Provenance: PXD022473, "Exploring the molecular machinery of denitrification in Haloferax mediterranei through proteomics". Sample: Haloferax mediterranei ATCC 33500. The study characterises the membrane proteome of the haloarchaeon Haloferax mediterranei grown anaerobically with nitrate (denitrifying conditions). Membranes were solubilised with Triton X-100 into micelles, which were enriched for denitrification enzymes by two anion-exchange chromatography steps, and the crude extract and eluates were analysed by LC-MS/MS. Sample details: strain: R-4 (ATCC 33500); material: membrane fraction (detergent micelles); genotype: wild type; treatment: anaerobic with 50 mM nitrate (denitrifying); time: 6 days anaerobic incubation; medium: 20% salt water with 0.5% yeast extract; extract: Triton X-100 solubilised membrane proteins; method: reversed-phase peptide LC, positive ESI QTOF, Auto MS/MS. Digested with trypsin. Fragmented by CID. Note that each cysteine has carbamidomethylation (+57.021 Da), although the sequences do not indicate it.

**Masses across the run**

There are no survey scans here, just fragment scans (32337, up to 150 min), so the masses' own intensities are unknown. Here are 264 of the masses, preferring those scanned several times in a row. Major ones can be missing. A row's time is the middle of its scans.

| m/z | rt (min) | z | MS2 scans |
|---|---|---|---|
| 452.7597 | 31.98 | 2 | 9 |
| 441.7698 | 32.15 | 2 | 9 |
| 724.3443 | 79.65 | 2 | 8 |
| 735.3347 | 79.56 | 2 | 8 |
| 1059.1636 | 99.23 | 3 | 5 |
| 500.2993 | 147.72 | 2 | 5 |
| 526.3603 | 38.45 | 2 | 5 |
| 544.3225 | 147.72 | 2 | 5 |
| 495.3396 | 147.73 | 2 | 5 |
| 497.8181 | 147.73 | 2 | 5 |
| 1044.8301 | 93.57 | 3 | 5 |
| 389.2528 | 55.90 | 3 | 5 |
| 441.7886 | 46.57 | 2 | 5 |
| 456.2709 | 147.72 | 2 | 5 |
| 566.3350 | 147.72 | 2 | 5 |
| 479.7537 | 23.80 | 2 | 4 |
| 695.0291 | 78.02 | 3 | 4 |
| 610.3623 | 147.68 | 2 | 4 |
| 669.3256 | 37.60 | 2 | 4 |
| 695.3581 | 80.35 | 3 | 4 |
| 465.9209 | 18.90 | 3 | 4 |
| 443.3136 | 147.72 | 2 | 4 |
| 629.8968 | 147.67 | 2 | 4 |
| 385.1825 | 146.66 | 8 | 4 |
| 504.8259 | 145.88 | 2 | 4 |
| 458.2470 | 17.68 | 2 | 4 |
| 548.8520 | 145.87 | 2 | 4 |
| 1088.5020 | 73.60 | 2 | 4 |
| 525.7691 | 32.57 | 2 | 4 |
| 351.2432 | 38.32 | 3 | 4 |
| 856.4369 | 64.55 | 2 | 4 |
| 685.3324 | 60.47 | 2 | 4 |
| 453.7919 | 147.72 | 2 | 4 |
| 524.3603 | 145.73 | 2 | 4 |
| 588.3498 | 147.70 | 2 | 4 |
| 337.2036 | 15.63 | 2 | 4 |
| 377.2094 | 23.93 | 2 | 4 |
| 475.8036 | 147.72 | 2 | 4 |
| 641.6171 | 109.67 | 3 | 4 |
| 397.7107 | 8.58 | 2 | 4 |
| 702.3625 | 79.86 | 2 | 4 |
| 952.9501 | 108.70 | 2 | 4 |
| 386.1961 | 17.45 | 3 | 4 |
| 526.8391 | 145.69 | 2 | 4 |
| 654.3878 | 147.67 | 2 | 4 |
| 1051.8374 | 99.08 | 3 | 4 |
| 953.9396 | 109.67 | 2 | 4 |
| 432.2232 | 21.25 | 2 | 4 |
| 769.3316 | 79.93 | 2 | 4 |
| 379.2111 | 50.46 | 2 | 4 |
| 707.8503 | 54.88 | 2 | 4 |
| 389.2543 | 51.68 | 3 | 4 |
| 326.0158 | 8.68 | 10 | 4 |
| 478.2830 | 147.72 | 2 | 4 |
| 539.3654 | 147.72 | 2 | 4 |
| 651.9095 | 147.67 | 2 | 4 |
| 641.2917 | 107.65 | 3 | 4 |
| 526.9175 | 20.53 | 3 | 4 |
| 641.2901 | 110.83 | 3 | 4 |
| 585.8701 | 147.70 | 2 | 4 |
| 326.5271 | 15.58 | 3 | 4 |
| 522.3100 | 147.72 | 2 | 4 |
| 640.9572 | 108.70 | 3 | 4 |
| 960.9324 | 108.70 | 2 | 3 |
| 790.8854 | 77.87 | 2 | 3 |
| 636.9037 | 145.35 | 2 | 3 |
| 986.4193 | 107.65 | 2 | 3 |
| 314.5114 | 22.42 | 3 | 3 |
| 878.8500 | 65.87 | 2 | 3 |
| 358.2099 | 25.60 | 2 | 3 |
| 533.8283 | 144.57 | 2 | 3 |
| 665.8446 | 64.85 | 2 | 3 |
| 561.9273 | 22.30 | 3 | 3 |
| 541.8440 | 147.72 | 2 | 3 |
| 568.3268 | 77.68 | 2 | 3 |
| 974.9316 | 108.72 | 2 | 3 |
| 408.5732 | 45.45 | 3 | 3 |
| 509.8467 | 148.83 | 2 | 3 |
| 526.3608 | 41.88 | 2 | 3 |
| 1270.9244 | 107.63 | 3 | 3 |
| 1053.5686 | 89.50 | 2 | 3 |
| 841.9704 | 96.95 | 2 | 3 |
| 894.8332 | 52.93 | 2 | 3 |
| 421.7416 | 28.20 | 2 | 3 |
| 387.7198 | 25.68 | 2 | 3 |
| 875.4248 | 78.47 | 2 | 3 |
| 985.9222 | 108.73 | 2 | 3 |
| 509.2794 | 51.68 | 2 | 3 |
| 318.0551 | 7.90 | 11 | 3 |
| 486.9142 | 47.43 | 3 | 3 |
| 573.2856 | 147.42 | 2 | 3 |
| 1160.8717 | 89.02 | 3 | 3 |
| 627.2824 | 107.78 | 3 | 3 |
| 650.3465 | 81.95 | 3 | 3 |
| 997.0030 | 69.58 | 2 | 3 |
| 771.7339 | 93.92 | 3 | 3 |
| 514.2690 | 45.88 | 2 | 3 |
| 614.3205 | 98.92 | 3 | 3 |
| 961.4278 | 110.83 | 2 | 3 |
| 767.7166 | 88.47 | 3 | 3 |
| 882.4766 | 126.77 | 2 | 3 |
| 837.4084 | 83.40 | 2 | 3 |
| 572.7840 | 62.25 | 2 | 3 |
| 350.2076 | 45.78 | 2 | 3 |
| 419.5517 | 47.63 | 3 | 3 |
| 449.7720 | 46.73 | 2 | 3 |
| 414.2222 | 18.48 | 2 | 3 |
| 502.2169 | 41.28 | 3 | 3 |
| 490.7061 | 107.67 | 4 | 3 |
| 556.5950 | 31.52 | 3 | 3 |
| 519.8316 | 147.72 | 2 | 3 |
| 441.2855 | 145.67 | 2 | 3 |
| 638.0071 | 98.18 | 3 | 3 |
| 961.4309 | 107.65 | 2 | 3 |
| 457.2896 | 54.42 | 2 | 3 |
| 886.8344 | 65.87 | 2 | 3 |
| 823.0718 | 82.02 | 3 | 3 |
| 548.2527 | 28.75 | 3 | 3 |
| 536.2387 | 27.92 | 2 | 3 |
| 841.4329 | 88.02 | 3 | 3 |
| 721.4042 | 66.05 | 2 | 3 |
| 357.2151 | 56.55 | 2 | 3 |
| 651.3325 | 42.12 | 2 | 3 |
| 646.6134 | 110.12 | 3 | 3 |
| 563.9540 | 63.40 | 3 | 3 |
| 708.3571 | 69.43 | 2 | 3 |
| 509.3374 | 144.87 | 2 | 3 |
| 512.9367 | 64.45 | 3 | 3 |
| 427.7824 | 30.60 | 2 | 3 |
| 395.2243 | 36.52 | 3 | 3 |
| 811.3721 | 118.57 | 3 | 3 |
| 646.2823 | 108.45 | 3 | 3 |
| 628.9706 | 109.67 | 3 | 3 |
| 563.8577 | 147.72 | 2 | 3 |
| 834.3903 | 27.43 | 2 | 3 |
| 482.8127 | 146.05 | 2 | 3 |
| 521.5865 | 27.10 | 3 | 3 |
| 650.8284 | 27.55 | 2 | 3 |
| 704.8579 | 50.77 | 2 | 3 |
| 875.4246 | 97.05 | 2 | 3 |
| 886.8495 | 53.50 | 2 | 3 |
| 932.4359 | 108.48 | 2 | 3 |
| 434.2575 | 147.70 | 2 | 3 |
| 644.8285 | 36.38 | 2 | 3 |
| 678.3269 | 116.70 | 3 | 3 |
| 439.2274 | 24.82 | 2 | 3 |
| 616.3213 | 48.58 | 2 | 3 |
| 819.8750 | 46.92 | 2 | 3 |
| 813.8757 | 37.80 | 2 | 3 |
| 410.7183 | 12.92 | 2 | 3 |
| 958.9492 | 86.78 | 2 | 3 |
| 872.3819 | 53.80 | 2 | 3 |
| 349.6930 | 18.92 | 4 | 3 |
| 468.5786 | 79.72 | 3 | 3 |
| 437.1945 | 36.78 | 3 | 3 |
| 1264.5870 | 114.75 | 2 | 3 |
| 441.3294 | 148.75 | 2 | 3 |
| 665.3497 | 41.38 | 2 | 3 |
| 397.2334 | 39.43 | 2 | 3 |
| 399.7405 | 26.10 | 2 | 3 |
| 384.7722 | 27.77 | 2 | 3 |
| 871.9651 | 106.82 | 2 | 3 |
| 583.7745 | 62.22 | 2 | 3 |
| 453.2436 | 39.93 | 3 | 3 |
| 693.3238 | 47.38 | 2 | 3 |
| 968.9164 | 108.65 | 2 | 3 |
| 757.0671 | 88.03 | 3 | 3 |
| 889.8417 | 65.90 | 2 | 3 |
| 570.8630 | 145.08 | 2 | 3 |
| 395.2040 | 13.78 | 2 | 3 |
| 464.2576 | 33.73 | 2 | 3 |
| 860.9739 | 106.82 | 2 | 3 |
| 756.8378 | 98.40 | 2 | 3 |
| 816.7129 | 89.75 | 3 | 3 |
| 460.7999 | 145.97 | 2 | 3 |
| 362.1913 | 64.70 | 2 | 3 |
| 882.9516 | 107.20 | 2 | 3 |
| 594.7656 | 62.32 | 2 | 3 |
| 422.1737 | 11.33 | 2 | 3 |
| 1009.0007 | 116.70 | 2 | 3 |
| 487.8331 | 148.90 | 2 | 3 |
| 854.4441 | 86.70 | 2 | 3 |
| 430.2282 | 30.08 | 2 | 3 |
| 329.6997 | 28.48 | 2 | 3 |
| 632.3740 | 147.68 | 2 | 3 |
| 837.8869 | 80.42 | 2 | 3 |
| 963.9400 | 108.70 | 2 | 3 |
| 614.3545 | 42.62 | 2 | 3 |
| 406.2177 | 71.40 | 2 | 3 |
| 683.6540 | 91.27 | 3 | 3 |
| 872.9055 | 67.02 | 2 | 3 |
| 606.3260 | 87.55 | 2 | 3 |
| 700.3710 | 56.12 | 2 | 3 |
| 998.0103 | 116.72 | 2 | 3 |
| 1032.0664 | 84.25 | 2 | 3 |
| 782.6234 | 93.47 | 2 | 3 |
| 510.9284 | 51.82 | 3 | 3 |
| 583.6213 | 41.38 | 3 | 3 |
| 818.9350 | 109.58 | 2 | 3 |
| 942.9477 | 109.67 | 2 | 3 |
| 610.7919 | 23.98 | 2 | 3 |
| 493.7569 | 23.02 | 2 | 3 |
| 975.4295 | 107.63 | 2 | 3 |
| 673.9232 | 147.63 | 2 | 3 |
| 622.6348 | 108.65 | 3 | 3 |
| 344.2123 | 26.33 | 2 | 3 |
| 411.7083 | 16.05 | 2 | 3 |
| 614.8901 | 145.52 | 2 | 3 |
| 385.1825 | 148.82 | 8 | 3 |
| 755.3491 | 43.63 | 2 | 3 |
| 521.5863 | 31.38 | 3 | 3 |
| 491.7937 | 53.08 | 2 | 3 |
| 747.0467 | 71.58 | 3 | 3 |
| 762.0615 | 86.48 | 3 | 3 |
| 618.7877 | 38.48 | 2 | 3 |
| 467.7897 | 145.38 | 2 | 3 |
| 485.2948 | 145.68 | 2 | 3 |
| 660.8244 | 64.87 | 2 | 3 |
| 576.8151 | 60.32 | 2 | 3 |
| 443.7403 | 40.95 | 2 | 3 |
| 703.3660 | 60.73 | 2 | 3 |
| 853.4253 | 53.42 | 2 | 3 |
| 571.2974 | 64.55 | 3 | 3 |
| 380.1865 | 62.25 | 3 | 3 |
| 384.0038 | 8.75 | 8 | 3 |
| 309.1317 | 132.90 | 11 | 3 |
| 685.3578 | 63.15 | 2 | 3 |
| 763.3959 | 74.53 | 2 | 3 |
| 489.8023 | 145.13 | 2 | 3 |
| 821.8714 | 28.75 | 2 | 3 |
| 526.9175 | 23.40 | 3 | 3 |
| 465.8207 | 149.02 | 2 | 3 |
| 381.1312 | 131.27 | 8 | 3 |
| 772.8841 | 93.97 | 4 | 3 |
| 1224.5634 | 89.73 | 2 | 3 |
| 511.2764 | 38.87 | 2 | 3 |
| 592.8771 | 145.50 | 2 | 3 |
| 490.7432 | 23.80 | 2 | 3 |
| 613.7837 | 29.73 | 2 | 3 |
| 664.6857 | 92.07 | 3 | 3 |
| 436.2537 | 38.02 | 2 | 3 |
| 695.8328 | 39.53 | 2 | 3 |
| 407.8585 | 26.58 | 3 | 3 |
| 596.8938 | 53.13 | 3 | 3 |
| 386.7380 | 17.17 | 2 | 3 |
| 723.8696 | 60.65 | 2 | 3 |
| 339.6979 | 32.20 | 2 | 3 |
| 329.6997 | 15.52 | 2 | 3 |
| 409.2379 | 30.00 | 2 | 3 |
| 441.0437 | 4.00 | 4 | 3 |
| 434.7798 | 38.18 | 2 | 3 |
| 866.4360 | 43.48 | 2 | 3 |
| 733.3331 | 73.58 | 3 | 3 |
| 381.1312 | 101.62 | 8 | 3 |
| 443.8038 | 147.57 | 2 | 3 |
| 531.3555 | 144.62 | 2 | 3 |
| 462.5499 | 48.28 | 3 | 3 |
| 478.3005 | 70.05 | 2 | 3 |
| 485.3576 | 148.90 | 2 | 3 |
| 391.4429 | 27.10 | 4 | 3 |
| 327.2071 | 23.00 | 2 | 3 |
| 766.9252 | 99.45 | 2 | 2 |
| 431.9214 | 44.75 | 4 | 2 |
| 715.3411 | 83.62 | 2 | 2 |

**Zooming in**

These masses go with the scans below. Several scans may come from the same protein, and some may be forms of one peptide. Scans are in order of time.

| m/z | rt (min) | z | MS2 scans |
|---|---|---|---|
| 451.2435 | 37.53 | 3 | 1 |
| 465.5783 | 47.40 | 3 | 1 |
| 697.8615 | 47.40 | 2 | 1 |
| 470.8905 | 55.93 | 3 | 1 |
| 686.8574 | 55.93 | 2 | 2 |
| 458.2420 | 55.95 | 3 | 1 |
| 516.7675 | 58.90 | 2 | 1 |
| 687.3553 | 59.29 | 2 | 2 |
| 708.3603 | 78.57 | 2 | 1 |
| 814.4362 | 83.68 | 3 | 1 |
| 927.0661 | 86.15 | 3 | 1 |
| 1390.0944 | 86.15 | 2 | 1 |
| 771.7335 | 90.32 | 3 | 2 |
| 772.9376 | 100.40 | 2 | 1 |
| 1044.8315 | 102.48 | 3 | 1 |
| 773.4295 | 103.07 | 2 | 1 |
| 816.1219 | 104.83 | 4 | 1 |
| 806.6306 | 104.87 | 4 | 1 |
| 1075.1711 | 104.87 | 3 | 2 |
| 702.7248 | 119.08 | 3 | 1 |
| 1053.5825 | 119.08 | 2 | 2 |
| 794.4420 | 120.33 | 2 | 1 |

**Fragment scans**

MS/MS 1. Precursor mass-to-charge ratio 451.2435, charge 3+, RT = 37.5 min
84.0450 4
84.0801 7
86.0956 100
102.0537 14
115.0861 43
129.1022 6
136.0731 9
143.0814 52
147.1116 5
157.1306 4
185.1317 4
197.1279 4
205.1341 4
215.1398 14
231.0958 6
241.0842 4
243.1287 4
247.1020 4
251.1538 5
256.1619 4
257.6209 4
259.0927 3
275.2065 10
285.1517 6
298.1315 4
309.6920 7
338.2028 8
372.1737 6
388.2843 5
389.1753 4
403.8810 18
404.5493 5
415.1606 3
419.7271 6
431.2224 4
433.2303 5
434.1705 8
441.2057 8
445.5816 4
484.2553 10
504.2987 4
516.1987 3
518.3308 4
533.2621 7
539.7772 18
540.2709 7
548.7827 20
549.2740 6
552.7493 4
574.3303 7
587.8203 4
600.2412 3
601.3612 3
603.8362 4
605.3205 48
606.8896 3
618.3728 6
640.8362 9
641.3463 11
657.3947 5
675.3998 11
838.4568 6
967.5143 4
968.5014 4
Possible sequences:
1. AAIEEYGTELKK (confident)
From: ABC transporter substrate-binding protein (oppA, I3R270)
Labelled peaks: {"immonium E-H2O": 84.0450, "immonium K-NH3": 84.0801, "immonium L/I": 86.0956, "immonium E": 102.0537, "a2": 115.0861, "y1-H2O": 129.1022, "immonium Y": 136.0731, "b2": 143.0814, "y1": 147.1116, "internal-TE": 231.0958, "b3": 256.1619, "internal-EE": 259.0927, "y2": 275.2065, "y5^2": 309.6920, "y6^2": 338.2028, "internal-IEE": 372.1737, "y3": 388.2843, "y10^3": 403.8810, "y7^2": 419.7271, "y8^2": 484.2553, "y9-H2O^2": 539.7772, "y9-NH3^2": 540.2709, "y9^2": 548.7827, "y5-NH3": 601.3612, "y10^2": 605.3205, "y5": 618.3728, "y11^2": 640.8362, "y6-H2O": 657.3947, "y6": 675.3998, "y7": 838.4568, "y8": 967.5143}

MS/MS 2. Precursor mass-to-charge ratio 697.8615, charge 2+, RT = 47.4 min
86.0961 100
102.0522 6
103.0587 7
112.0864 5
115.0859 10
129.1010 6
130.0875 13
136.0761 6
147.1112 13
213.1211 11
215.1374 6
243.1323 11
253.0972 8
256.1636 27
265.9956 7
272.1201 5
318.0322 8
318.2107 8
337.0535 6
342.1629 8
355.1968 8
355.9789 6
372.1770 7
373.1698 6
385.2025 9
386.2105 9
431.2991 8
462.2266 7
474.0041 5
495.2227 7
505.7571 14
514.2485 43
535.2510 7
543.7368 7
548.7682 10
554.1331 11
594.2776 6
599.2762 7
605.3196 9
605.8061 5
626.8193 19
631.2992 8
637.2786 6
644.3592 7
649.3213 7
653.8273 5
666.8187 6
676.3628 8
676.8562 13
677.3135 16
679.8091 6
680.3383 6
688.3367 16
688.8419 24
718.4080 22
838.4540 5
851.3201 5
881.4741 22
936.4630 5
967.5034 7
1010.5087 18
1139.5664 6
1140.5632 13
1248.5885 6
Relative to scan 1, the neutral mass is about 43.00 Da heavier. Shared peaks include scan 1's b3 and y1. Shifted by that mass, divided by the ion's charge: that scan's y2 to 318.2107, y6 to 718.4080, y7 to 881.4741, y8 to 1010.5087, y8^2 to 505.7571.
Possible sequences:
1. AAIEEYGTELK(+43.01)K (probable)
From: ABC transporter substrate-binding protein (oppA, I3R270)
Labelled peaks: {"immonium L/I": 86.0961, "a2": 115.0859, "y1-H2O": 129.1010, "y1-NH3": 130.0875, "immonium Y": 136.0761, "y1": 147.1112, "internal-IE-CO": 215.1374, "internal-IE": 243.1323, "b3": 256.1636, "y2": 318.2107, "internal-IEE": 372.1770, "b4": 385.2025, "y3": 431.2991, "y8^2": 505.7571, "b5": 514.2485, "y10^2": 626.8193, "y5-NH3": 644.3592, "y11-NH3^2": 653.8273, "b6": 677.3135, "precursor-H2O^2": 688.8419, "y6": 718.4080, "y7": 881.4741, "y8": 1010.5087, "y9": 1139.5664, "b11": 1248.5885}

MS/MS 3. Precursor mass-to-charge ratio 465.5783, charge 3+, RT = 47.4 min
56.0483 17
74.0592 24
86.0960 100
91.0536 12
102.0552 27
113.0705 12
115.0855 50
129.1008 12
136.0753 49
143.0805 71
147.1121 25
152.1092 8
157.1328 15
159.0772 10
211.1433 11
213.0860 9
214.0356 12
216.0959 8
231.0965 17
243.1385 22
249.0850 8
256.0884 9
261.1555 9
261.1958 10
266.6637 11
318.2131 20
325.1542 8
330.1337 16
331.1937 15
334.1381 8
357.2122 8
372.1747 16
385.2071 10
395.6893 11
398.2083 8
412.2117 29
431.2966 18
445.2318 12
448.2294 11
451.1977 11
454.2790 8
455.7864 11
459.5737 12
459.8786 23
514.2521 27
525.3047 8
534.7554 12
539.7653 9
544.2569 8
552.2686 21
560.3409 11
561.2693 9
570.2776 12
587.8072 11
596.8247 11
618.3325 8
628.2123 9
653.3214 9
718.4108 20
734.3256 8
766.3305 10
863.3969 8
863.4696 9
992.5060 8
Same neutral mass as scan 2, in a different charge state and at about the same time. The peaks in common include scan 2's b4, b5, y1, y2, y3 and y6.
Possible sequences:
1. AAIEEYGTELK(+43.01)K (probable)
From: ABC transporter substrate-binding protein (oppA, I3R270)
Labelled peaks: {"y1^2": 74.0592, "immonium L/I": 86.0960, "immonium E": 102.0552, "a2": 115.0855, "y1-H2O": 129.1008, "immonium Y": 136.0753, "b2": 143.0805, "y1": 147.1121, "internal-GT": 159.0772, "internal-TE-H2O": 213.0860, "internal-TE": 231.0965, "y2": 318.2131, "y5^2": 331.1937, "a4": 357.2122, "internal-IEE": 372.1747, "b4": 385.2071, "y3": 431.2966, "precursor-H2O^3": 459.5737, "b5": 514.2521, "y4": 560.3409, "y9-H2O^2": 561.2693, "y9^2": 570.2776, "y6": 718.4108, "b7": 734.3256, "y7-H2O": 863.4696, "y8-H2O": 992.5060}

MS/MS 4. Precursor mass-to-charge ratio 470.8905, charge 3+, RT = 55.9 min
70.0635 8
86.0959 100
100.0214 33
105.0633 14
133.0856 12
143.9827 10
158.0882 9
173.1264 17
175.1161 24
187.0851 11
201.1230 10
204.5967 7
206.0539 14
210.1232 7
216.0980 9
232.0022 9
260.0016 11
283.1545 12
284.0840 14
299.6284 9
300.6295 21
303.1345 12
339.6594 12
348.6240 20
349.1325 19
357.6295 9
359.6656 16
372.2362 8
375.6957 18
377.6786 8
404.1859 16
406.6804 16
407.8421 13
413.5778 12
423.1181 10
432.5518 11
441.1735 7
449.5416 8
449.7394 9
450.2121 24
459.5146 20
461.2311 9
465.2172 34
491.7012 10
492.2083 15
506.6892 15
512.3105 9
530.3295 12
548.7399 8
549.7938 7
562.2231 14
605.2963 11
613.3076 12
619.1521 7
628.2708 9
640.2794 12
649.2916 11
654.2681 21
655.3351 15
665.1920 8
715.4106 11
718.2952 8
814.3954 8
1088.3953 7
Possible sequences:
1. LSNLDDANEIIR with a calcium ion in place of two protons (+37.947 Da) (unlocalised) (likely)
From: ABC transporter substrate-binding protein (oppA, I3R270), if the peptide is right
Labelled peaks: {"immonium L/I": 86.0959, "a2": 173.1264, "y1": 175.1161, "b2": 201.1230, "y10^3": 404.1859, "precursor-NH3^3": 465.2172, "y8^2": 492.2083, "y4": 530.3295, "y11-H2O^2": 640.2794, "y11^2": 649.2916, "y6": 715.4106}

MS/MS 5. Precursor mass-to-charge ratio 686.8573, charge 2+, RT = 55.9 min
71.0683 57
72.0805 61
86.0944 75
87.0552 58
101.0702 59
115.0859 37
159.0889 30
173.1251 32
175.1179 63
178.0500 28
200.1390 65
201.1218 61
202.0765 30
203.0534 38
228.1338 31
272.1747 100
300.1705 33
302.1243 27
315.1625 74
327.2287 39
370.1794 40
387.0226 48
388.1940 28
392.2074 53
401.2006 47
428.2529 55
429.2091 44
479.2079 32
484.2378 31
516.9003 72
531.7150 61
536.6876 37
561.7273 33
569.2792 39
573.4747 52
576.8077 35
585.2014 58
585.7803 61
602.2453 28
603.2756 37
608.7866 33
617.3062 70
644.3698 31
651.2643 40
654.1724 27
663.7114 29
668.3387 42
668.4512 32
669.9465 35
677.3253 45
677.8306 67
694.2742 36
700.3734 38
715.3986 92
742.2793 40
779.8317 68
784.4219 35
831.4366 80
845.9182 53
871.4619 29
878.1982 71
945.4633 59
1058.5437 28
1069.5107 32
Possible sequences:
1. LSNLDDANEIIR (confident)
From: ABC transporter substrate-binding protein (oppA, I3R270)
Labelled peaks: {"immonium L/I": 86.0944, "immonium N": 87.0552, "a2": 173.1251, "y1": 175.1179, "b2": 201.1218, "b3": 315.1625, "b4": 428.2529, "y5": 644.3698, "y6": 715.3986, "y8": 945.4633, "y9": 1058.5437}

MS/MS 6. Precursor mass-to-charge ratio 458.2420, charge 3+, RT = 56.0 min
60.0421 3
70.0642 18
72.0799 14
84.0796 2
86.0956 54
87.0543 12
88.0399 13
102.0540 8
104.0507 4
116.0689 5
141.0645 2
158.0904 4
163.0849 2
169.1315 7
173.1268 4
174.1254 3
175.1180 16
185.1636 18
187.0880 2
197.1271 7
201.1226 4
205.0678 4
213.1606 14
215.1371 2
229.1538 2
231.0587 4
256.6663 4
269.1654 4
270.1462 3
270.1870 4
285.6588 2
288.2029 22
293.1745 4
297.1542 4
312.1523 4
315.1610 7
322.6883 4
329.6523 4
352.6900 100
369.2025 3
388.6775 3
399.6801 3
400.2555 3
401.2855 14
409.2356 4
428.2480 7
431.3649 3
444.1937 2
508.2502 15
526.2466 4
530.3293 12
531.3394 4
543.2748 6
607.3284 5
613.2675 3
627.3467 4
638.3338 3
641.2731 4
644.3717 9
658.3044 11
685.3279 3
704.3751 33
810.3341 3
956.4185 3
The same neutral mass as scan 5, at another charge and at about the same time. Shared peaks include scan 5's b2, b3, b4, y1 and y5.
Possible sequences:
1. LSNLDDANEIIR (confident)
From: ABC transporter substrate-binding protein (oppA, I3R270)
Labelled peaks: {"immonium L/I": 86.0956, "immonium N": 87.0543, "immonium D": 88.0399, "immonium E": 102.0540, "y1-NH3": 158.0904, "a2": 173.1268, "y1": 175.1180, "b2": 201.1226, "y2": 288.2029, "b3-H2O": 297.1542, "b3": 315.1610, "y5^2": 322.6883, "a4": 400.2555, "y3": 401.2855, "b4": 428.2480, "b5-NH3": 526.2466, "y4": 530.3293, "b5": 543.2748, "y5-NH3": 627.3467, "b6-NH3": 641.2731, "y5": 644.3717, "b6": 658.3044}

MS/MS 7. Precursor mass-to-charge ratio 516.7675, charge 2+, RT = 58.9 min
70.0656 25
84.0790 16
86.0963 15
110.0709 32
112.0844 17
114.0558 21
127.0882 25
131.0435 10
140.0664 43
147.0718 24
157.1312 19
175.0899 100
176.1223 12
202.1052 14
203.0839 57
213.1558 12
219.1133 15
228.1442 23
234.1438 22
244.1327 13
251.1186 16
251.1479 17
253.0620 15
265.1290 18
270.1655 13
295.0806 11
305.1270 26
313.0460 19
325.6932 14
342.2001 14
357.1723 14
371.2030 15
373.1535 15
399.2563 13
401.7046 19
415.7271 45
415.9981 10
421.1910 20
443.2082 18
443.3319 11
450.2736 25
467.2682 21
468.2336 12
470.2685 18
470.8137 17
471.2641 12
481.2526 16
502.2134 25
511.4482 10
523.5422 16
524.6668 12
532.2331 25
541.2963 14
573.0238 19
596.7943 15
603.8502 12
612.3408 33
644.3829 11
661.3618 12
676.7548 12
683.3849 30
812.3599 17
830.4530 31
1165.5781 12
Possible sequences:
1. AMFAAAVHSK (confident)
From: ABC transporter substrate-binding protein (oppA, I3R270)
Labelled peaks: {"immonium H": 110.0709, "a2": 175.0899, "b2": 203.0839, "y2": 234.1438, "y7^2": 342.2001, "y3": 371.2030, "y8^2": 415.7271, "b4": 421.1910, "y4": 470.2685, "y9^2": 481.2526, "y6": 612.3408, "y7": 683.3849, "y8": 830.4530}

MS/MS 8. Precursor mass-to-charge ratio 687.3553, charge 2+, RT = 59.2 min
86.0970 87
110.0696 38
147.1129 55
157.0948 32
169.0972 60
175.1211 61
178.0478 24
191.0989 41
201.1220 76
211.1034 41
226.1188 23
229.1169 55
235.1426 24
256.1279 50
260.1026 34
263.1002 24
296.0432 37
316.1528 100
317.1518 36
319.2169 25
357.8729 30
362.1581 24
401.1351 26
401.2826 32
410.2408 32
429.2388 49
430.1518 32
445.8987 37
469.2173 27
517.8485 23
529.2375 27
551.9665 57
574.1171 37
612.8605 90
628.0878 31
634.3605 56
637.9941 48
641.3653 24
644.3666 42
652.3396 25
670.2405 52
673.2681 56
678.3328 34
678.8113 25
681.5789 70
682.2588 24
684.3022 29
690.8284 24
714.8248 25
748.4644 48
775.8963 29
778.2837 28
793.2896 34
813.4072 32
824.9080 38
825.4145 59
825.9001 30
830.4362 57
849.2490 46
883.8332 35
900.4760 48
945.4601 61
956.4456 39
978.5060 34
Possible sequences:
1. LSN(+0.98)LDDANEIIR (possible)
2. LSNLDDANEIIR at M+1 (possible)
The 1 Da shift has two readings: isotope or deamidation.
From: ABC transporter substrate-binding protein (oppA, I3R270)
Labelled peaks, assuming the first: {"immonium L/I": 86.0970, "y1": 175.1211, "b2": 201.1220, "b3": 316.1528, "y3": 401.2826, "b4": 429.2388, "y5": 644.3666, "precursor-H2O^2": 678.3328, "y7-NH3": 813.4072, "y7": 830.4362, "y8": 945.4601}

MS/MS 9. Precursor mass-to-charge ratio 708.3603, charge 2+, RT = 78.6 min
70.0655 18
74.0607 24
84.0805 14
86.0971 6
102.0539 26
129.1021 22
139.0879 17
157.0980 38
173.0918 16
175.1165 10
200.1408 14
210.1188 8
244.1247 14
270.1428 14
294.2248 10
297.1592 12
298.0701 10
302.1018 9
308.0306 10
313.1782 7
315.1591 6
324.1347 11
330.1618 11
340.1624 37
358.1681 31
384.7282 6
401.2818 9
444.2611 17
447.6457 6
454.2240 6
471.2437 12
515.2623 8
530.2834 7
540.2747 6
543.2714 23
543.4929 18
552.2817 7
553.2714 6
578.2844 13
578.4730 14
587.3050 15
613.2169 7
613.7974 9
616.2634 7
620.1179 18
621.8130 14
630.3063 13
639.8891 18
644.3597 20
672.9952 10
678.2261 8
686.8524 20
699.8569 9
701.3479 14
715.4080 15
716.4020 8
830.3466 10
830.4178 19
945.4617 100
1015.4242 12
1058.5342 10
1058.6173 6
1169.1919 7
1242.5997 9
Against scan 6, this peptide measures about 43.00 Da heavier. Recurring here: scan 6's y1, y3 and y5. Shifted by that mass: that scan's b2 to 244.1247, b3 to 358.1681, b4 to 471.2437.
Possible sequences:
1. (+43.01)-LSNLDDANEIIR (probable)
From: ABC transporter substrate-binding protein (oppA, I3R270)
Labelled peaks: {"immonium L/I": 86.0971, "immonium E": 102.0539, "a1": 129.1021, "b1": 157.0980, "y1": 175.1165, "b2": 244.1247, "b3-H2O": 340.1624, "b3": 358.1681, "y3": 401.2818, "b4-NH3": 454.2240, "b4": 471.2437, "y10-NH3^2": 578.2844, "y11^2": 630.3063, "y5": 644.3597, "precursor-NH3^2": 699.8569, "y6": 715.4080, "y7": 830.4178, "y8": 945.4617, "b9": 1015.4242, "y9": 1058.5342, "y11-NH3": 1242.5997}

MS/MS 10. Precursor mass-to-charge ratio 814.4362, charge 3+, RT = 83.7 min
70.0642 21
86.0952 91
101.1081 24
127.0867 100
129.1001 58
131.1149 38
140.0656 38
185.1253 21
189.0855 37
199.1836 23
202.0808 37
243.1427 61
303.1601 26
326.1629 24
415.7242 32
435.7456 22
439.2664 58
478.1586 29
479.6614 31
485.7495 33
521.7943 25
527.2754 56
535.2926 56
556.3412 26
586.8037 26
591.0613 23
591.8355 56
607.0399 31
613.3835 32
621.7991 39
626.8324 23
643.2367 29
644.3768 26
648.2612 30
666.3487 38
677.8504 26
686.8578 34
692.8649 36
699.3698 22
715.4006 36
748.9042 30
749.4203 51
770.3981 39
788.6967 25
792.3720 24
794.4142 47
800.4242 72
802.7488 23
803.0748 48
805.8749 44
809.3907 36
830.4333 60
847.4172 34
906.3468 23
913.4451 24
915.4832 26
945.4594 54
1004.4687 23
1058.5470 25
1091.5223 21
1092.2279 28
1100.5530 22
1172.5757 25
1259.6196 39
Possible sequences:
1. KNPVGTGPFK(+43.01)LSNLDDANEIIR (unlikely)
From: ABC transporter substrate-binding protein (oppA, I3R270), if the peptide is right
Labelled peaks: {"immonium P": 70.0642, "immonium L/I": 86.0952, "a1": 101.1081, "b2": 243.1427, "y7^2": 415.7242, "b4": 439.2664, "b10^2": 535.2926, "y10^2": 586.8037, "b11^2": 591.8355, "y11-NH3^2": 621.7991, "b12-NH3^2": 626.8324, "y5": 644.3768, "y12-H2O^2": 677.8504, "y12^2": 686.8578, "y6": 715.4006, "b14^2": 748.9042, "y7": 830.4333, "y8": 945.4594, "y9": 1058.5470, "y10": 1172.5757, "y11": 1259.6196}

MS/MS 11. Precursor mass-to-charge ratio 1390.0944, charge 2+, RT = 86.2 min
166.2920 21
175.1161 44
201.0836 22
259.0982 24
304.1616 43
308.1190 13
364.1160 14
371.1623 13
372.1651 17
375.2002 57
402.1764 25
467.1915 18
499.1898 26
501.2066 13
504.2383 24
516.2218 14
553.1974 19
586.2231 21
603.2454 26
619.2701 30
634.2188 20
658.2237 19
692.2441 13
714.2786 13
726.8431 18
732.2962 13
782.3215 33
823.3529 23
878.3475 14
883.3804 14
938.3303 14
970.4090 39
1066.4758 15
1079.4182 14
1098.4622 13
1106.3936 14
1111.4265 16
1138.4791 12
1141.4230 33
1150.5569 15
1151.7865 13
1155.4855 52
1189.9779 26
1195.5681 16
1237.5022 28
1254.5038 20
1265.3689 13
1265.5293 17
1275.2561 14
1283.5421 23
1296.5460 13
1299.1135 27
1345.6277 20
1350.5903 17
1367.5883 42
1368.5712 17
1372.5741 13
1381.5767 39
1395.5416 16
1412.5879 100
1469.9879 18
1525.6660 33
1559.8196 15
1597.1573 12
Possible sequences:
1. SGWANSEYMDLIEQGQSTYDEAER (confident)
From: ABC transporter substrate-binding protein (oppA, I3R270)
Labelled peaks: {"y1": 175.1161, "y2": 304.1616, "internal-WAN": 372.1651, "y3": 375.2002, "b4": 402.1764, "b5-NH3": 499.1898, "y4": 504.2383, "b5": 516.2218, "b6-NH3": 586.2231, "b6": 603.2454, "y5": 619.2701, "b7-H2O": 714.2786, "b7": 732.2962, "y6": 782.3215, "b8-NH3": 878.3475, "y7": 883.3804, "y8": 970.4090, "y9": 1098.4622, "y10-NH3": 1138.4791, "b10": 1141.4230, "y10": 1155.4855, "b11-NH3": 1237.5022, "b11": 1254.5038, "y11-H2O": 1265.5293, "y11": 1283.5421, "b12-NH3": 1350.5903, "b12": 1367.5883, "precursor-NH3^2": 1381.5767, "y12-NH3": 1395.5416, "y12": 1412.5879, "y13": 1525.6660}

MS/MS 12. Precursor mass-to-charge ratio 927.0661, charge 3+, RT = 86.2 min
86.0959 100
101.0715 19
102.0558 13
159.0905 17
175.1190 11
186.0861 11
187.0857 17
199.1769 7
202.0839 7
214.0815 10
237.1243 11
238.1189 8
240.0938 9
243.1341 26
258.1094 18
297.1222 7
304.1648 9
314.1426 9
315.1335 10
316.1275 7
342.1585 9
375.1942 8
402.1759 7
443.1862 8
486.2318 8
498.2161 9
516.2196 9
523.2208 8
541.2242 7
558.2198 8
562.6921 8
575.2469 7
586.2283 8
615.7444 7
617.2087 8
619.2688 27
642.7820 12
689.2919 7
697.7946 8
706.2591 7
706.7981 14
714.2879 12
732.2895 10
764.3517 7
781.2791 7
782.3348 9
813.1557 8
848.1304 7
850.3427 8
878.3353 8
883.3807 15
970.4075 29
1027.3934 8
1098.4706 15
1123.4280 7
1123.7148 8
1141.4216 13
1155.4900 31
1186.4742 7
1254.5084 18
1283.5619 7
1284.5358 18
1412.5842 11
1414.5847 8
Same neutral mass as scan 11, at another charge and at about the same time. The peaks in common include that scan's y5, y6, y7, y8, y9, y10, y11 and y12.
Possible sequences:
1. SGWANSEYMDLIEQGQSTYDEAER (confident)
From: ABC transporter substrate-binding protein (oppA, I3R270)
Labelled peaks: {"immonium L/I": 86.0959, "immonium Q": 101.0715, "immonium E": 102.0558, "immonium W": 159.0905, "y1": 175.1190, "internal-AN": 186.0861, "internal-NS": 202.0839, "internal-IE": 243.1341, "internal-EQ": 258.1094, "y2": 304.1648, "y3": 375.1942, "b4": 402.1759, "internal-EQGQ": 443.1862, "y4-H2O": 486.2318, "b5-H2O": 498.2161, "b5": 516.2196, "internal-YMDL": 523.2208, "y9-NH3^2": 541.2242, "b6-NH3": 586.2283, "y5": 619.2688, "y12-H2O^2": 697.7946, "y12^2": 706.7981, "b7-H2O": 714.2879, "b7": 732.2895, "y6": 782.3348, "b8-NH3": 878.3353, "y7": 883.3807, "y8": 970.4075, "y9": 1098.4706, "b10-H2O": 1123.4280, "b10": 1141.4216, "y10": 1155.4900, "b11": 1254.5084, "y11": 1283.5619, "y12": 1412.5842}

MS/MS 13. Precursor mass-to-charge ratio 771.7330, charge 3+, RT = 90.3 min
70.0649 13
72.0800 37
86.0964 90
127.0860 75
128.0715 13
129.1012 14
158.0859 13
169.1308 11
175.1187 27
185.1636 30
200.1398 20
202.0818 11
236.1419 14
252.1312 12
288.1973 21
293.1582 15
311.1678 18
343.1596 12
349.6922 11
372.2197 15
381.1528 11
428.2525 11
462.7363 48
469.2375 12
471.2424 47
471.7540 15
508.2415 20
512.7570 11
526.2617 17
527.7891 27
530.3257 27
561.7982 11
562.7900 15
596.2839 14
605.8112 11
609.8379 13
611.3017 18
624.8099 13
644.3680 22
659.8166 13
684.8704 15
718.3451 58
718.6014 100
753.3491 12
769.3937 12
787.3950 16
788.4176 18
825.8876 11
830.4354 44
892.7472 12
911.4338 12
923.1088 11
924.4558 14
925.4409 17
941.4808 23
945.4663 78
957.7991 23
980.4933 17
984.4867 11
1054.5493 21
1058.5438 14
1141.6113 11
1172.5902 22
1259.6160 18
Relative to scan 9, the neutral mass is about 897.47 Da heavier. Shared peaks include that scan's y1, y5, y7, y8 and y9. Moved by the same mass: scan 9's b1 to 1054.5493 (b10 here), b2 to 1141.6113 (b11 here).
Possible sequences:
1. NPVGTGPFK(+43.01)LSNLDDANEIIR (probable)
From: ABC transporter substrate-binding protein (oppA, I3R270)
Labelled peaks: {"immonium P": 70.0649, "immonium V": 72.0800, "immonium L/I": 86.0964, "y1": 175.1187, "internal-SN": 202.0818, "y2": 288.1973, "b3-H2O": 293.1582, "b3": 311.1678, "internal-NLD": 343.1596, "y6-NH3^2": 349.6922, "internal-K(+43.01)LS": 372.2197, "b9-NH3^2": 462.7363, "b5": 469.2375, "b9^2": 471.2424, "b6-H2O": 508.2415, "b6": 526.2617, "b10^2": 527.7891, "y4": 530.3257, "b11-NH3^2": 562.7900, "y5": 644.3680, "b13^2": 684.8704, "b8-NH3": 753.3491, "y7": 830.4354, "b9-NH3": 924.4558, "b9": 941.4808, "y8": 945.4663, "b10": 1054.5493, "y9": 1058.5438, "b11": 1141.6113, "y10": 1172.5902, "y11": 1259.6160}

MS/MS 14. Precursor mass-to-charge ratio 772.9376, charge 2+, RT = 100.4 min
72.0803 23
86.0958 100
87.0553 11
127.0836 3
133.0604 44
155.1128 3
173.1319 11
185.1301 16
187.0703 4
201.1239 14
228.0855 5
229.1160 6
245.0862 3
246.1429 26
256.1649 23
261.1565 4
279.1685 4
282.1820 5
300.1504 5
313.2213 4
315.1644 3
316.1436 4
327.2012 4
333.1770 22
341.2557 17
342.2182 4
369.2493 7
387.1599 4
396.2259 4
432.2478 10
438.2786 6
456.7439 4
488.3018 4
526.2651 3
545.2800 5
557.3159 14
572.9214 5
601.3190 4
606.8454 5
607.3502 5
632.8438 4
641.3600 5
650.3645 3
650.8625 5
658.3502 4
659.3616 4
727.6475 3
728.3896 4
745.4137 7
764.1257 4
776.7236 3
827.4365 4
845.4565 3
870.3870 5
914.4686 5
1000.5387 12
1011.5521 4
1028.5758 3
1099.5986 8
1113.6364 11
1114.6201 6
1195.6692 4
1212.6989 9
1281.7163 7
Possible sequences:
1. IAAISGPYLNLVSLN (confident)
From: ABC transporter substrate-binding protein (oppA, I3R270)
Labelled peaks: {"immonium V": 72.0803, "immonium L/I": 86.0958, "immonium N": 87.0553, "y1": 133.0604, "b2": 185.1301, "internal-IS": 201.1239, "y2-NH3": 229.1160, "y2": 246.1429, "b3": 256.1649, "y3-H2O": 315.1644, "internal-NLV": 327.2012, "y3": 333.1770, "a4": 341.2557, "b4": 369.2493, "y4": 432.2478, "b5-H2O": 438.2786, "y6-H2O": 641.3600, "y6": 659.3616, "b10": 1000.5387, "b11": 1113.6364, "b12-NH3": 1195.6692, "b12": 1212.6989, "b13-H2O": 1281.7163}

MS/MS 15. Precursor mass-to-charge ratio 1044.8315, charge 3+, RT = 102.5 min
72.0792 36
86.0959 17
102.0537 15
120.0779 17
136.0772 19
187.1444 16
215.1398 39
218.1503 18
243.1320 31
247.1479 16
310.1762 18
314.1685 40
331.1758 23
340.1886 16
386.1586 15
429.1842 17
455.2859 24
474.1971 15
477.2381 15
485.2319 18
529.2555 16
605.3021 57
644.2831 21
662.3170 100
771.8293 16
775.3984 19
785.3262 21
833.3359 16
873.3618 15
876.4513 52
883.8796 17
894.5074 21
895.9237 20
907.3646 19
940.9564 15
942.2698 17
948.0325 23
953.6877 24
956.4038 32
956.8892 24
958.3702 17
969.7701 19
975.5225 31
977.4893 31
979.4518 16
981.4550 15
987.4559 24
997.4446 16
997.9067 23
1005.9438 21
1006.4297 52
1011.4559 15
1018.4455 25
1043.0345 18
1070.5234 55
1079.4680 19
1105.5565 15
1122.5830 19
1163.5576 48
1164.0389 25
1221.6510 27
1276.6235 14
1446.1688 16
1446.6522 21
Possible sequences:
1. LEANTDYWGEGPNVDEVVFVTIGQNSTR and a sodium ion in place of a proton (+21.982 Da), position not fixed by the fragments (probable)
From: ABC transporter substrate-binding protein (oppA, I3R270)
Labelled peaks: {"immonium V": 72.0792, "immonium L/I": 86.0959, "immonium E": 102.0537, "immonium F": 120.0779, "immonium Y": 136.0772, "a2": 215.1398, "b2": 243.1320, "b3": 314.1685, "y4": 477.2381, "b5": 529.2555, "y5": 605.3021, "b6": 644.2831, "y6": 662.3170, "y7": 775.3984, "y8": 876.4513, "y9": 975.5225, "y18^2": 977.4893, "y20^2": 1070.5234, "y10-NH3": 1105.5565, "y10": 1122.5830, "y21^2": 1163.5576, "y11": 1221.6510}

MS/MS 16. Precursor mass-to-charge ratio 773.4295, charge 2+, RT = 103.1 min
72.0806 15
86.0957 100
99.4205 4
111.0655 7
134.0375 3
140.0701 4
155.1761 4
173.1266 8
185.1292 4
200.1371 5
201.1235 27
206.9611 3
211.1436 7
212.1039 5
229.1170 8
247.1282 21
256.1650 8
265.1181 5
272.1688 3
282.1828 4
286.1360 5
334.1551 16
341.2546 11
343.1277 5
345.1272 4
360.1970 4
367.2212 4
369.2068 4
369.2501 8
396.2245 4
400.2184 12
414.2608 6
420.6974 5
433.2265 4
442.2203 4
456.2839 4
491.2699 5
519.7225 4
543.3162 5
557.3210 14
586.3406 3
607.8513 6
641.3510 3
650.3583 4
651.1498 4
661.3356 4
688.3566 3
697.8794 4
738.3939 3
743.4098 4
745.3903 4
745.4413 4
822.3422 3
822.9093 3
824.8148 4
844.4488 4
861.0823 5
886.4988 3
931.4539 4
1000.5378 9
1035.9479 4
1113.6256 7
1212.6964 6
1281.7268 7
Against scan 14, this peptide measures about 0.98 Da heavier. The peaks in common include that scan's b2, b3, b4, b10, b11 and b12. Shifted by that mass: that scan's y2 to 247.1282, y3 to 334.1551, y4 to 433.2265.
Possible sequences:
1. IAAISGPYLNLVSLN(+0.98) (confident)
From: ABC transporter substrate-binding protein (oppA, I3R270)
Labelled peaks: {"immonium V": 72.0806, "immonium L/I": 86.0957, "internal-IS-CO": 173.1266, "b2": 185.1292, "internal-IS": 201.1235, "y2-H2O": 229.1170, "y2": 247.1282, "b3": 256.1650, "y3": 334.1551, "a4": 341.2546, "b4": 369.2501, "y4": 433.2265, "b5": 456.2839, "b9": 886.4988, "b10": 1000.5378, "b11": 1113.6256, "b12": 1212.6964, "b13-H2O": 1281.7268}

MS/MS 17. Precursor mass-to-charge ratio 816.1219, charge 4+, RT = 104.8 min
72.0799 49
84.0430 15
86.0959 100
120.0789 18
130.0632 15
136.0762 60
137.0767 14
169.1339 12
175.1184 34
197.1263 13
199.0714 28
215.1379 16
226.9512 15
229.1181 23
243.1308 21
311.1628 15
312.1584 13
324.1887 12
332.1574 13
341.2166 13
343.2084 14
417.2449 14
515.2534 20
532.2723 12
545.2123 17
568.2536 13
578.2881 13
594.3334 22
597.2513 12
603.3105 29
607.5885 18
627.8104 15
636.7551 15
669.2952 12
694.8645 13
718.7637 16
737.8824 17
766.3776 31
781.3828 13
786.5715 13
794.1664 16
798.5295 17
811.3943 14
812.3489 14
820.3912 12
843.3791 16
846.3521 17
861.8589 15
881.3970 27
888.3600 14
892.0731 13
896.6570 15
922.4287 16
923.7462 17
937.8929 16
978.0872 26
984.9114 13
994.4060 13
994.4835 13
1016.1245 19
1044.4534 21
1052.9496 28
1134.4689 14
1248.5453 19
Possible sequences:
1. ESLYNQANQIAHDEAPWVYLDYADELR, carrying a potassium ion in place of a proton (+37.956 Da) at an undetermined site (possible)
From: ABC transporter substrate-binding protein (oppA, I3R270), if the peptide is right
Labelled peaks: {"immonium V": 72.0799, "immonium E-H2O": 84.0430, "immonium L/I": 86.0959, "immonium Y": 136.0762, "y1": 175.1184, "b2-H2O": 199.0714, "internal-LD": 229.1181, "b3-H2O": 312.1584, "y3": 417.2449, "y4": 532.2723, "y5": 603.3105, "y6": 766.3776, "b15^2": 861.8589, "y7": 881.3970, "y23^3": 923.7462, "y8": 994.4835, "b18-NH3^2": 1044.4534, "b18^2": 1052.9496, "b21^2": 1248.5453}

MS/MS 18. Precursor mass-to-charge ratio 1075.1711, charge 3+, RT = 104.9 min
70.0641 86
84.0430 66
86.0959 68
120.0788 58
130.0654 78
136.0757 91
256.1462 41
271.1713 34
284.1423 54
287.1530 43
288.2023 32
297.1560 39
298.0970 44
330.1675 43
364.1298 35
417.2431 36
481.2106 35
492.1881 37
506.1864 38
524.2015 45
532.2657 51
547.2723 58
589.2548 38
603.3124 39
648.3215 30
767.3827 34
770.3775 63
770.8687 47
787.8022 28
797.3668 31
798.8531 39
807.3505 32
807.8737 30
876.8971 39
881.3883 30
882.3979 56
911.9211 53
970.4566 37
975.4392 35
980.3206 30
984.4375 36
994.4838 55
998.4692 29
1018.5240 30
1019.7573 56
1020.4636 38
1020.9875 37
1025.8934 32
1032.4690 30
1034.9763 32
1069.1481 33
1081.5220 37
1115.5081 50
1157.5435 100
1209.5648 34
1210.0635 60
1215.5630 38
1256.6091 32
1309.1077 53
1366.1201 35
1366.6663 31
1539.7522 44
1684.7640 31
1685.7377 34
Possible sequences:
1. ESLYNQANQIAHDEAPWVYLDYADELR (confident)
From: ABC transporter substrate-binding protein (oppA, I3R270)
Labelled peaks: {"immonium P": 70.0641, "immonium E-H2O": 84.0430, "immonium L/I": 86.0959, "immonium Y": 136.0757, "y2-NH3": 271.1713, "y2": 288.2023, "b3": 330.1675, "y3": 417.2431, "y4": 532.2657, "b5-H2O": 589.2548, "y5": 603.3124, "y12^2": 770.3775, "y13-NH3^2": 797.3668, "b14-NH3^2": 798.8531, "b14^2": 807.3505, "y7": 881.3883, "b16-H2O^2": 882.3979, "b17-H2O^2": 975.4392, "b17^2": 984.4375, "y8": 994.4838, "precursor-H2O^3": 1069.1481, "b19^2": 1115.5081, "y9": 1157.5435, "y20^2": 1209.5648, "y20^2 isotope": 1210.0635, "b11-NH3": 1215.5630, "y10": 1256.6091, "y22^2": 1309.1077, "y23^2": 1366.1201, "y12": 1539.7522, "b15": 1684.7640}

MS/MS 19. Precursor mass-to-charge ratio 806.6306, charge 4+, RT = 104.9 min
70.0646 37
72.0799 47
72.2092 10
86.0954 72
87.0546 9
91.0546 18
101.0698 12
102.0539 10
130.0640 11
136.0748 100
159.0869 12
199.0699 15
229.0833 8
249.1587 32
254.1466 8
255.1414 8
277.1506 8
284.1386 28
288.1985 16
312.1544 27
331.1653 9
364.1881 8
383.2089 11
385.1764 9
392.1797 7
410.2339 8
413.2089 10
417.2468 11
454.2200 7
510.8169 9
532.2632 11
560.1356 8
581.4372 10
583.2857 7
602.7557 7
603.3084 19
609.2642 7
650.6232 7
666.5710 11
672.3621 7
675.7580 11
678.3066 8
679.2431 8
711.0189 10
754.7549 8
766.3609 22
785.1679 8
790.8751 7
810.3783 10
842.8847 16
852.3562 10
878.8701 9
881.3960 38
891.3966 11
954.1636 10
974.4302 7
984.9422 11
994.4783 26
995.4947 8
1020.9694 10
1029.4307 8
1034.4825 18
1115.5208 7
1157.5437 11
The same neutral mass as scan 18, at another charge and at about the same time. The peaks in common include that scan's b19^2, y2, y3, y4, y5, y7, y8 and y9.
Possible sequences:
1. ESLYNQANQIAHDEAPWVYLDYADELR (probable)
From: ABC transporter substrate-binding protein (oppA, I3R270)
Labelled peaks: {"immonium P": 70.0646, "immonium V": 72.0799, "immonium L/I": 86.0954, "immonium N": 87.0546, "immonium Q": 101.0698, "a1": 102.0539, "immonium Y": 136.0748, "b2-H2O": 199.0699, "internal-PW": 284.1386, "y2": 288.1985, "b3-H2O": 312.1544, "internal-SLY": 364.1881, "internal-PWV": 383.2089, "internal-YLD": 392.1797, "y3": 417.2468, "y4": 532.2632, "y5": 603.3084, "y6": 766.3609, "b15^2": 842.8847, "y7": 881.3960, "b16^2": 891.3966, "y8": 994.4783, "b19^2": 1115.5208, "y9": 1157.5437}

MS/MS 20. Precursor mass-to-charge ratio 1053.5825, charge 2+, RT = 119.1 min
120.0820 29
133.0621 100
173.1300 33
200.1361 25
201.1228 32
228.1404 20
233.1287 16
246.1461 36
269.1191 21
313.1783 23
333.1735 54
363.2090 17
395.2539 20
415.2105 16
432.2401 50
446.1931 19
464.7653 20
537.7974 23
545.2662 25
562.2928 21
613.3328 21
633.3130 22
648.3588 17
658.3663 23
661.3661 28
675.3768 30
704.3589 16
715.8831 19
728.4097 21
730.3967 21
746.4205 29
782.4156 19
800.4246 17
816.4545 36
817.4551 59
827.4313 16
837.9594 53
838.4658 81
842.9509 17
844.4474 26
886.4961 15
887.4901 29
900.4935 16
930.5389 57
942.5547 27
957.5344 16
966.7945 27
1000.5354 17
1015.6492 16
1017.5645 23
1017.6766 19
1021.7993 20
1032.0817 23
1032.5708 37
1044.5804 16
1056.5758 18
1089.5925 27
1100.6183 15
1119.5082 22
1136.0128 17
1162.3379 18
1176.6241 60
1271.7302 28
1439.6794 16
Relative to scan 14, this peptide measures about 561.29 Da heavier. The peaks in common include scan 14's y1, y2, y3 and y4. Shifted by that mass: that scan's b2 to 746.4205 (b7 here), b3 to 817.4551 (b8 here), b4 to 930.5389 (b9 here).
Possible sequences:
1. VSGFK(+43.01)IAAISGPYLNLVSLN (probable)
From: ABC transporter substrate-binding protein (oppA, I3R270)
Labelled peaks: {"immonium F": 120.0820, "y1": 133.0621, "internal-IS": 201.1228, "y2": 246.1461, "y3": 333.1735, "y4-NH3": 415.2105, "y4": 432.2401, "b11^2": 537.7974, "b5-NH3": 545.2662, "b5": 562.2928, "b6-NH3": 658.3663, "b6": 675.3768, "b14-NH3^2": 715.8831, "b7-H2O": 728.4097, "b7": 746.4205, "b8-NH3": 800.4246, "b8": 817.4551, "b16^2": 837.9594, "b16^2 isotope": 838.4658, "b17^2": 887.4901, "b9": 930.5389, "b10-NH3": 1000.5354, "b10": 1017.5645, "y9": 1032.5708, "precursor-H2O^2": 1044.5804, "b11-H2O": 1056.5758, "y10": 1089.5925, "y11": 1176.6241}

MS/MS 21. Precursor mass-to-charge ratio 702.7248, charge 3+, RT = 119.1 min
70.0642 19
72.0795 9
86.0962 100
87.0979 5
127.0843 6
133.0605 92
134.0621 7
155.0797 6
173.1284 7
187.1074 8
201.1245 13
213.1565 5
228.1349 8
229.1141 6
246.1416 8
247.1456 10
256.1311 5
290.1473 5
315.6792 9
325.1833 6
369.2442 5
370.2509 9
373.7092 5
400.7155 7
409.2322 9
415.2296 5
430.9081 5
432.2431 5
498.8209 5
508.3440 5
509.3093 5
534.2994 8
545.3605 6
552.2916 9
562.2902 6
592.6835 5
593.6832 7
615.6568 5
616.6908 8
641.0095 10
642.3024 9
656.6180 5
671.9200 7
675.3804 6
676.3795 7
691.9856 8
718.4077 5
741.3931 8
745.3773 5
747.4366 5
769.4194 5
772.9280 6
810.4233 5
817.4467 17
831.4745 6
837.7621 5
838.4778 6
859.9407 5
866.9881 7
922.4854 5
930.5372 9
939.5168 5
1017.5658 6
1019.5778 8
Same neutral mass as scan 20, at another charge and at about the same time. Recurring here: scan 20's b5, b6, b8, b9, b10, y1, y2 and y4.
Possible sequences:
1. VSGFK(+43.01)IAAISGPYLNLVSLN (likely)
2. (+43.01)-VSGFKIAAISGPYLNLVSLN (unlikely)
Positional isomers that this scan does not fully resolve.
From: ABC transporter substrate-binding protein (oppA, I3R270)
Labelled peaks, assuming the first: {"immonium P": 70.0642, "immonium V": 72.0795, "immonium L/I": 86.0962, "immonium L/I isotope": 87.0979, "internal-GP-CO": 127.0843, "y1": 133.0605, "y1 isotope": 134.0621, "internal-GP": 155.0797, "internal-IS-CO": 173.1284, "b2": 187.1074, "internal-IS": 201.1245, "internal-LV": 213.1565, "y2-H2O": 228.1349, "y2-NH3": 229.1141, "y2": 246.1416, "b7^2": 373.7092, "b8-NH3^2": 400.7155, "b8^2": 409.2322, "y4": 432.2431, "a5": 534.2994, "b5": 562.2902, "b6": 675.3804, "b8": 817.4467, "b18-NH3^2": 922.4854, "b9": 930.5372, "b10": 1017.5658}

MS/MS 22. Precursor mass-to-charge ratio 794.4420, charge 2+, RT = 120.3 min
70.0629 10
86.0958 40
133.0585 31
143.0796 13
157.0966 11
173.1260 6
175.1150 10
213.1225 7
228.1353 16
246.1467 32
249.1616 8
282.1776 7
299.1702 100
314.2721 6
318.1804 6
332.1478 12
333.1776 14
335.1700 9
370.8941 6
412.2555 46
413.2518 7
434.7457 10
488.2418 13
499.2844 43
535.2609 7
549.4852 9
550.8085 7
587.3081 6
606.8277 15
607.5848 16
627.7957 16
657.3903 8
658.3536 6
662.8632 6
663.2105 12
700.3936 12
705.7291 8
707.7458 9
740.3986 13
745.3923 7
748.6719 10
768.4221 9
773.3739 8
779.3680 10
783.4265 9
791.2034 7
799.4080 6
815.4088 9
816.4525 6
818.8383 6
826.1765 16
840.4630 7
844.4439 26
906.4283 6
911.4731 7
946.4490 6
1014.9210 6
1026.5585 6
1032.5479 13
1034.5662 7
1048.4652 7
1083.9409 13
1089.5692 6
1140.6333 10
Compared with scan 14, the neutral mass is about 43.01 Da heavier. Shared peaks include that scan's y1, y2 and y3. Shifted by that mass: scan 14's b2 to 228.1353, b3 to 299.1702, b4 to 412.2555.
Possible sequences:
1. (+43.01)-IAAISGPYLNLVSLN (probable)
From: ABC transporter substrate-binding protein (oppA, I3R270)
Labelled peaks: {"immonium P": 70.0629, "immonium L/I": 86.0958, "y1": 133.0585, "internal-AA": 143.0796, "b1": 157.0966, "b2": 228.1353, "y2": 246.1467, "b3": 299.1702, "y3": 333.1776, "b4": 412.2555, "b5": 499.2844}

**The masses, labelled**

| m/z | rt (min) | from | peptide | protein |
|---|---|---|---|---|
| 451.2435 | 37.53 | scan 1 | AAIEEYGTELKK | oppA |
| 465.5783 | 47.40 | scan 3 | AAIEEYGTELK(+43.01)K | oppA |
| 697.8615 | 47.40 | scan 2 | AAIEEYGTELK(+43.01)K | oppA |
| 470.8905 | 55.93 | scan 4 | LSNLDDANEIIR, carrying a calcium ion in place of two protons (+37.947 Da) at an undetermined site (uncertain) | oppA, if the peptide is right |
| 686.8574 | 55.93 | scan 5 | LSNLDDANEIIR | oppA |
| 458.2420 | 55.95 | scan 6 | LSNLDDANEIIR | oppA |
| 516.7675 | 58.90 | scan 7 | AMFAAAVHSK | oppA |
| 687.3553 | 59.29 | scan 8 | LSN(+0.98)LDDANEIIR (uncertain) | oppA |
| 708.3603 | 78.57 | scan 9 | (+43.01)-LSNLDDANEIIR | oppA |
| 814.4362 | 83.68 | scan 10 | KNPVGTGPFK(+43.01)LSNLDDANEIIR (only a guess) | oppA, if the peptide is right |
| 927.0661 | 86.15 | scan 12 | SGWANSEYMDLIEQGQSTYDEAER | oppA |
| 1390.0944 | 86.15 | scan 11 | SGWANSEYMDLIEQGQSTYDEAER | oppA |
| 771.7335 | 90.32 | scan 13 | NPVGTGPFK(+43.01)LSNLDDANEIIR | oppA |
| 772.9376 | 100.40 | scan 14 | IAAISGPYLNLVSLN | oppA |
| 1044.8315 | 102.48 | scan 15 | LEANTDYWGEGPNVDEVVFVTIGQNSTR with a sodium ion in place of a proton (+21.982 Da) (unlocalised) | oppA |
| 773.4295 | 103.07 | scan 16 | IAAISGPYLNLVSLN(+0.98) | oppA |
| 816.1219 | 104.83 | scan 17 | ESLYNQANQIAHDEAPWVYLDYADELR with a potassium ion in place of a proton (+37.956 Da); the site is not settled (only a guess) | oppA, if the peptide is right |
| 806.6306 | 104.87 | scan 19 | ESLYNQANQIAHDEAPWVYLDYADELR | oppA |
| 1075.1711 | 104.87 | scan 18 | ESLYNQANQIAHDEAPWVYLDYADELR | oppA |
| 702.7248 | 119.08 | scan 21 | VSGFK(+43.01)IAAISGPYLNLVSLN (site uncertain) | oppA |
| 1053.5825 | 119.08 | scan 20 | VSGFK(+43.01)IAAISGPYLNLVSLN | oppA |
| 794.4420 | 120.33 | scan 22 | (+43.01)-IAAISGPYLNLVSLN | oppA |

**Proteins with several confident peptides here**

- Scans 1, 2, 3, 5, 6, 7, 8, 9, 11, 12, 13, 14, 15, 16, 18, 19, 20, 21 and 22: 9 peptides of ABC transporter substrate-binding protein (oppA, I3R270). These scans cover residues 202-272, 497-547 and 553-572 of its 572 residues. Scans 4, 10 and 17 may belong here too.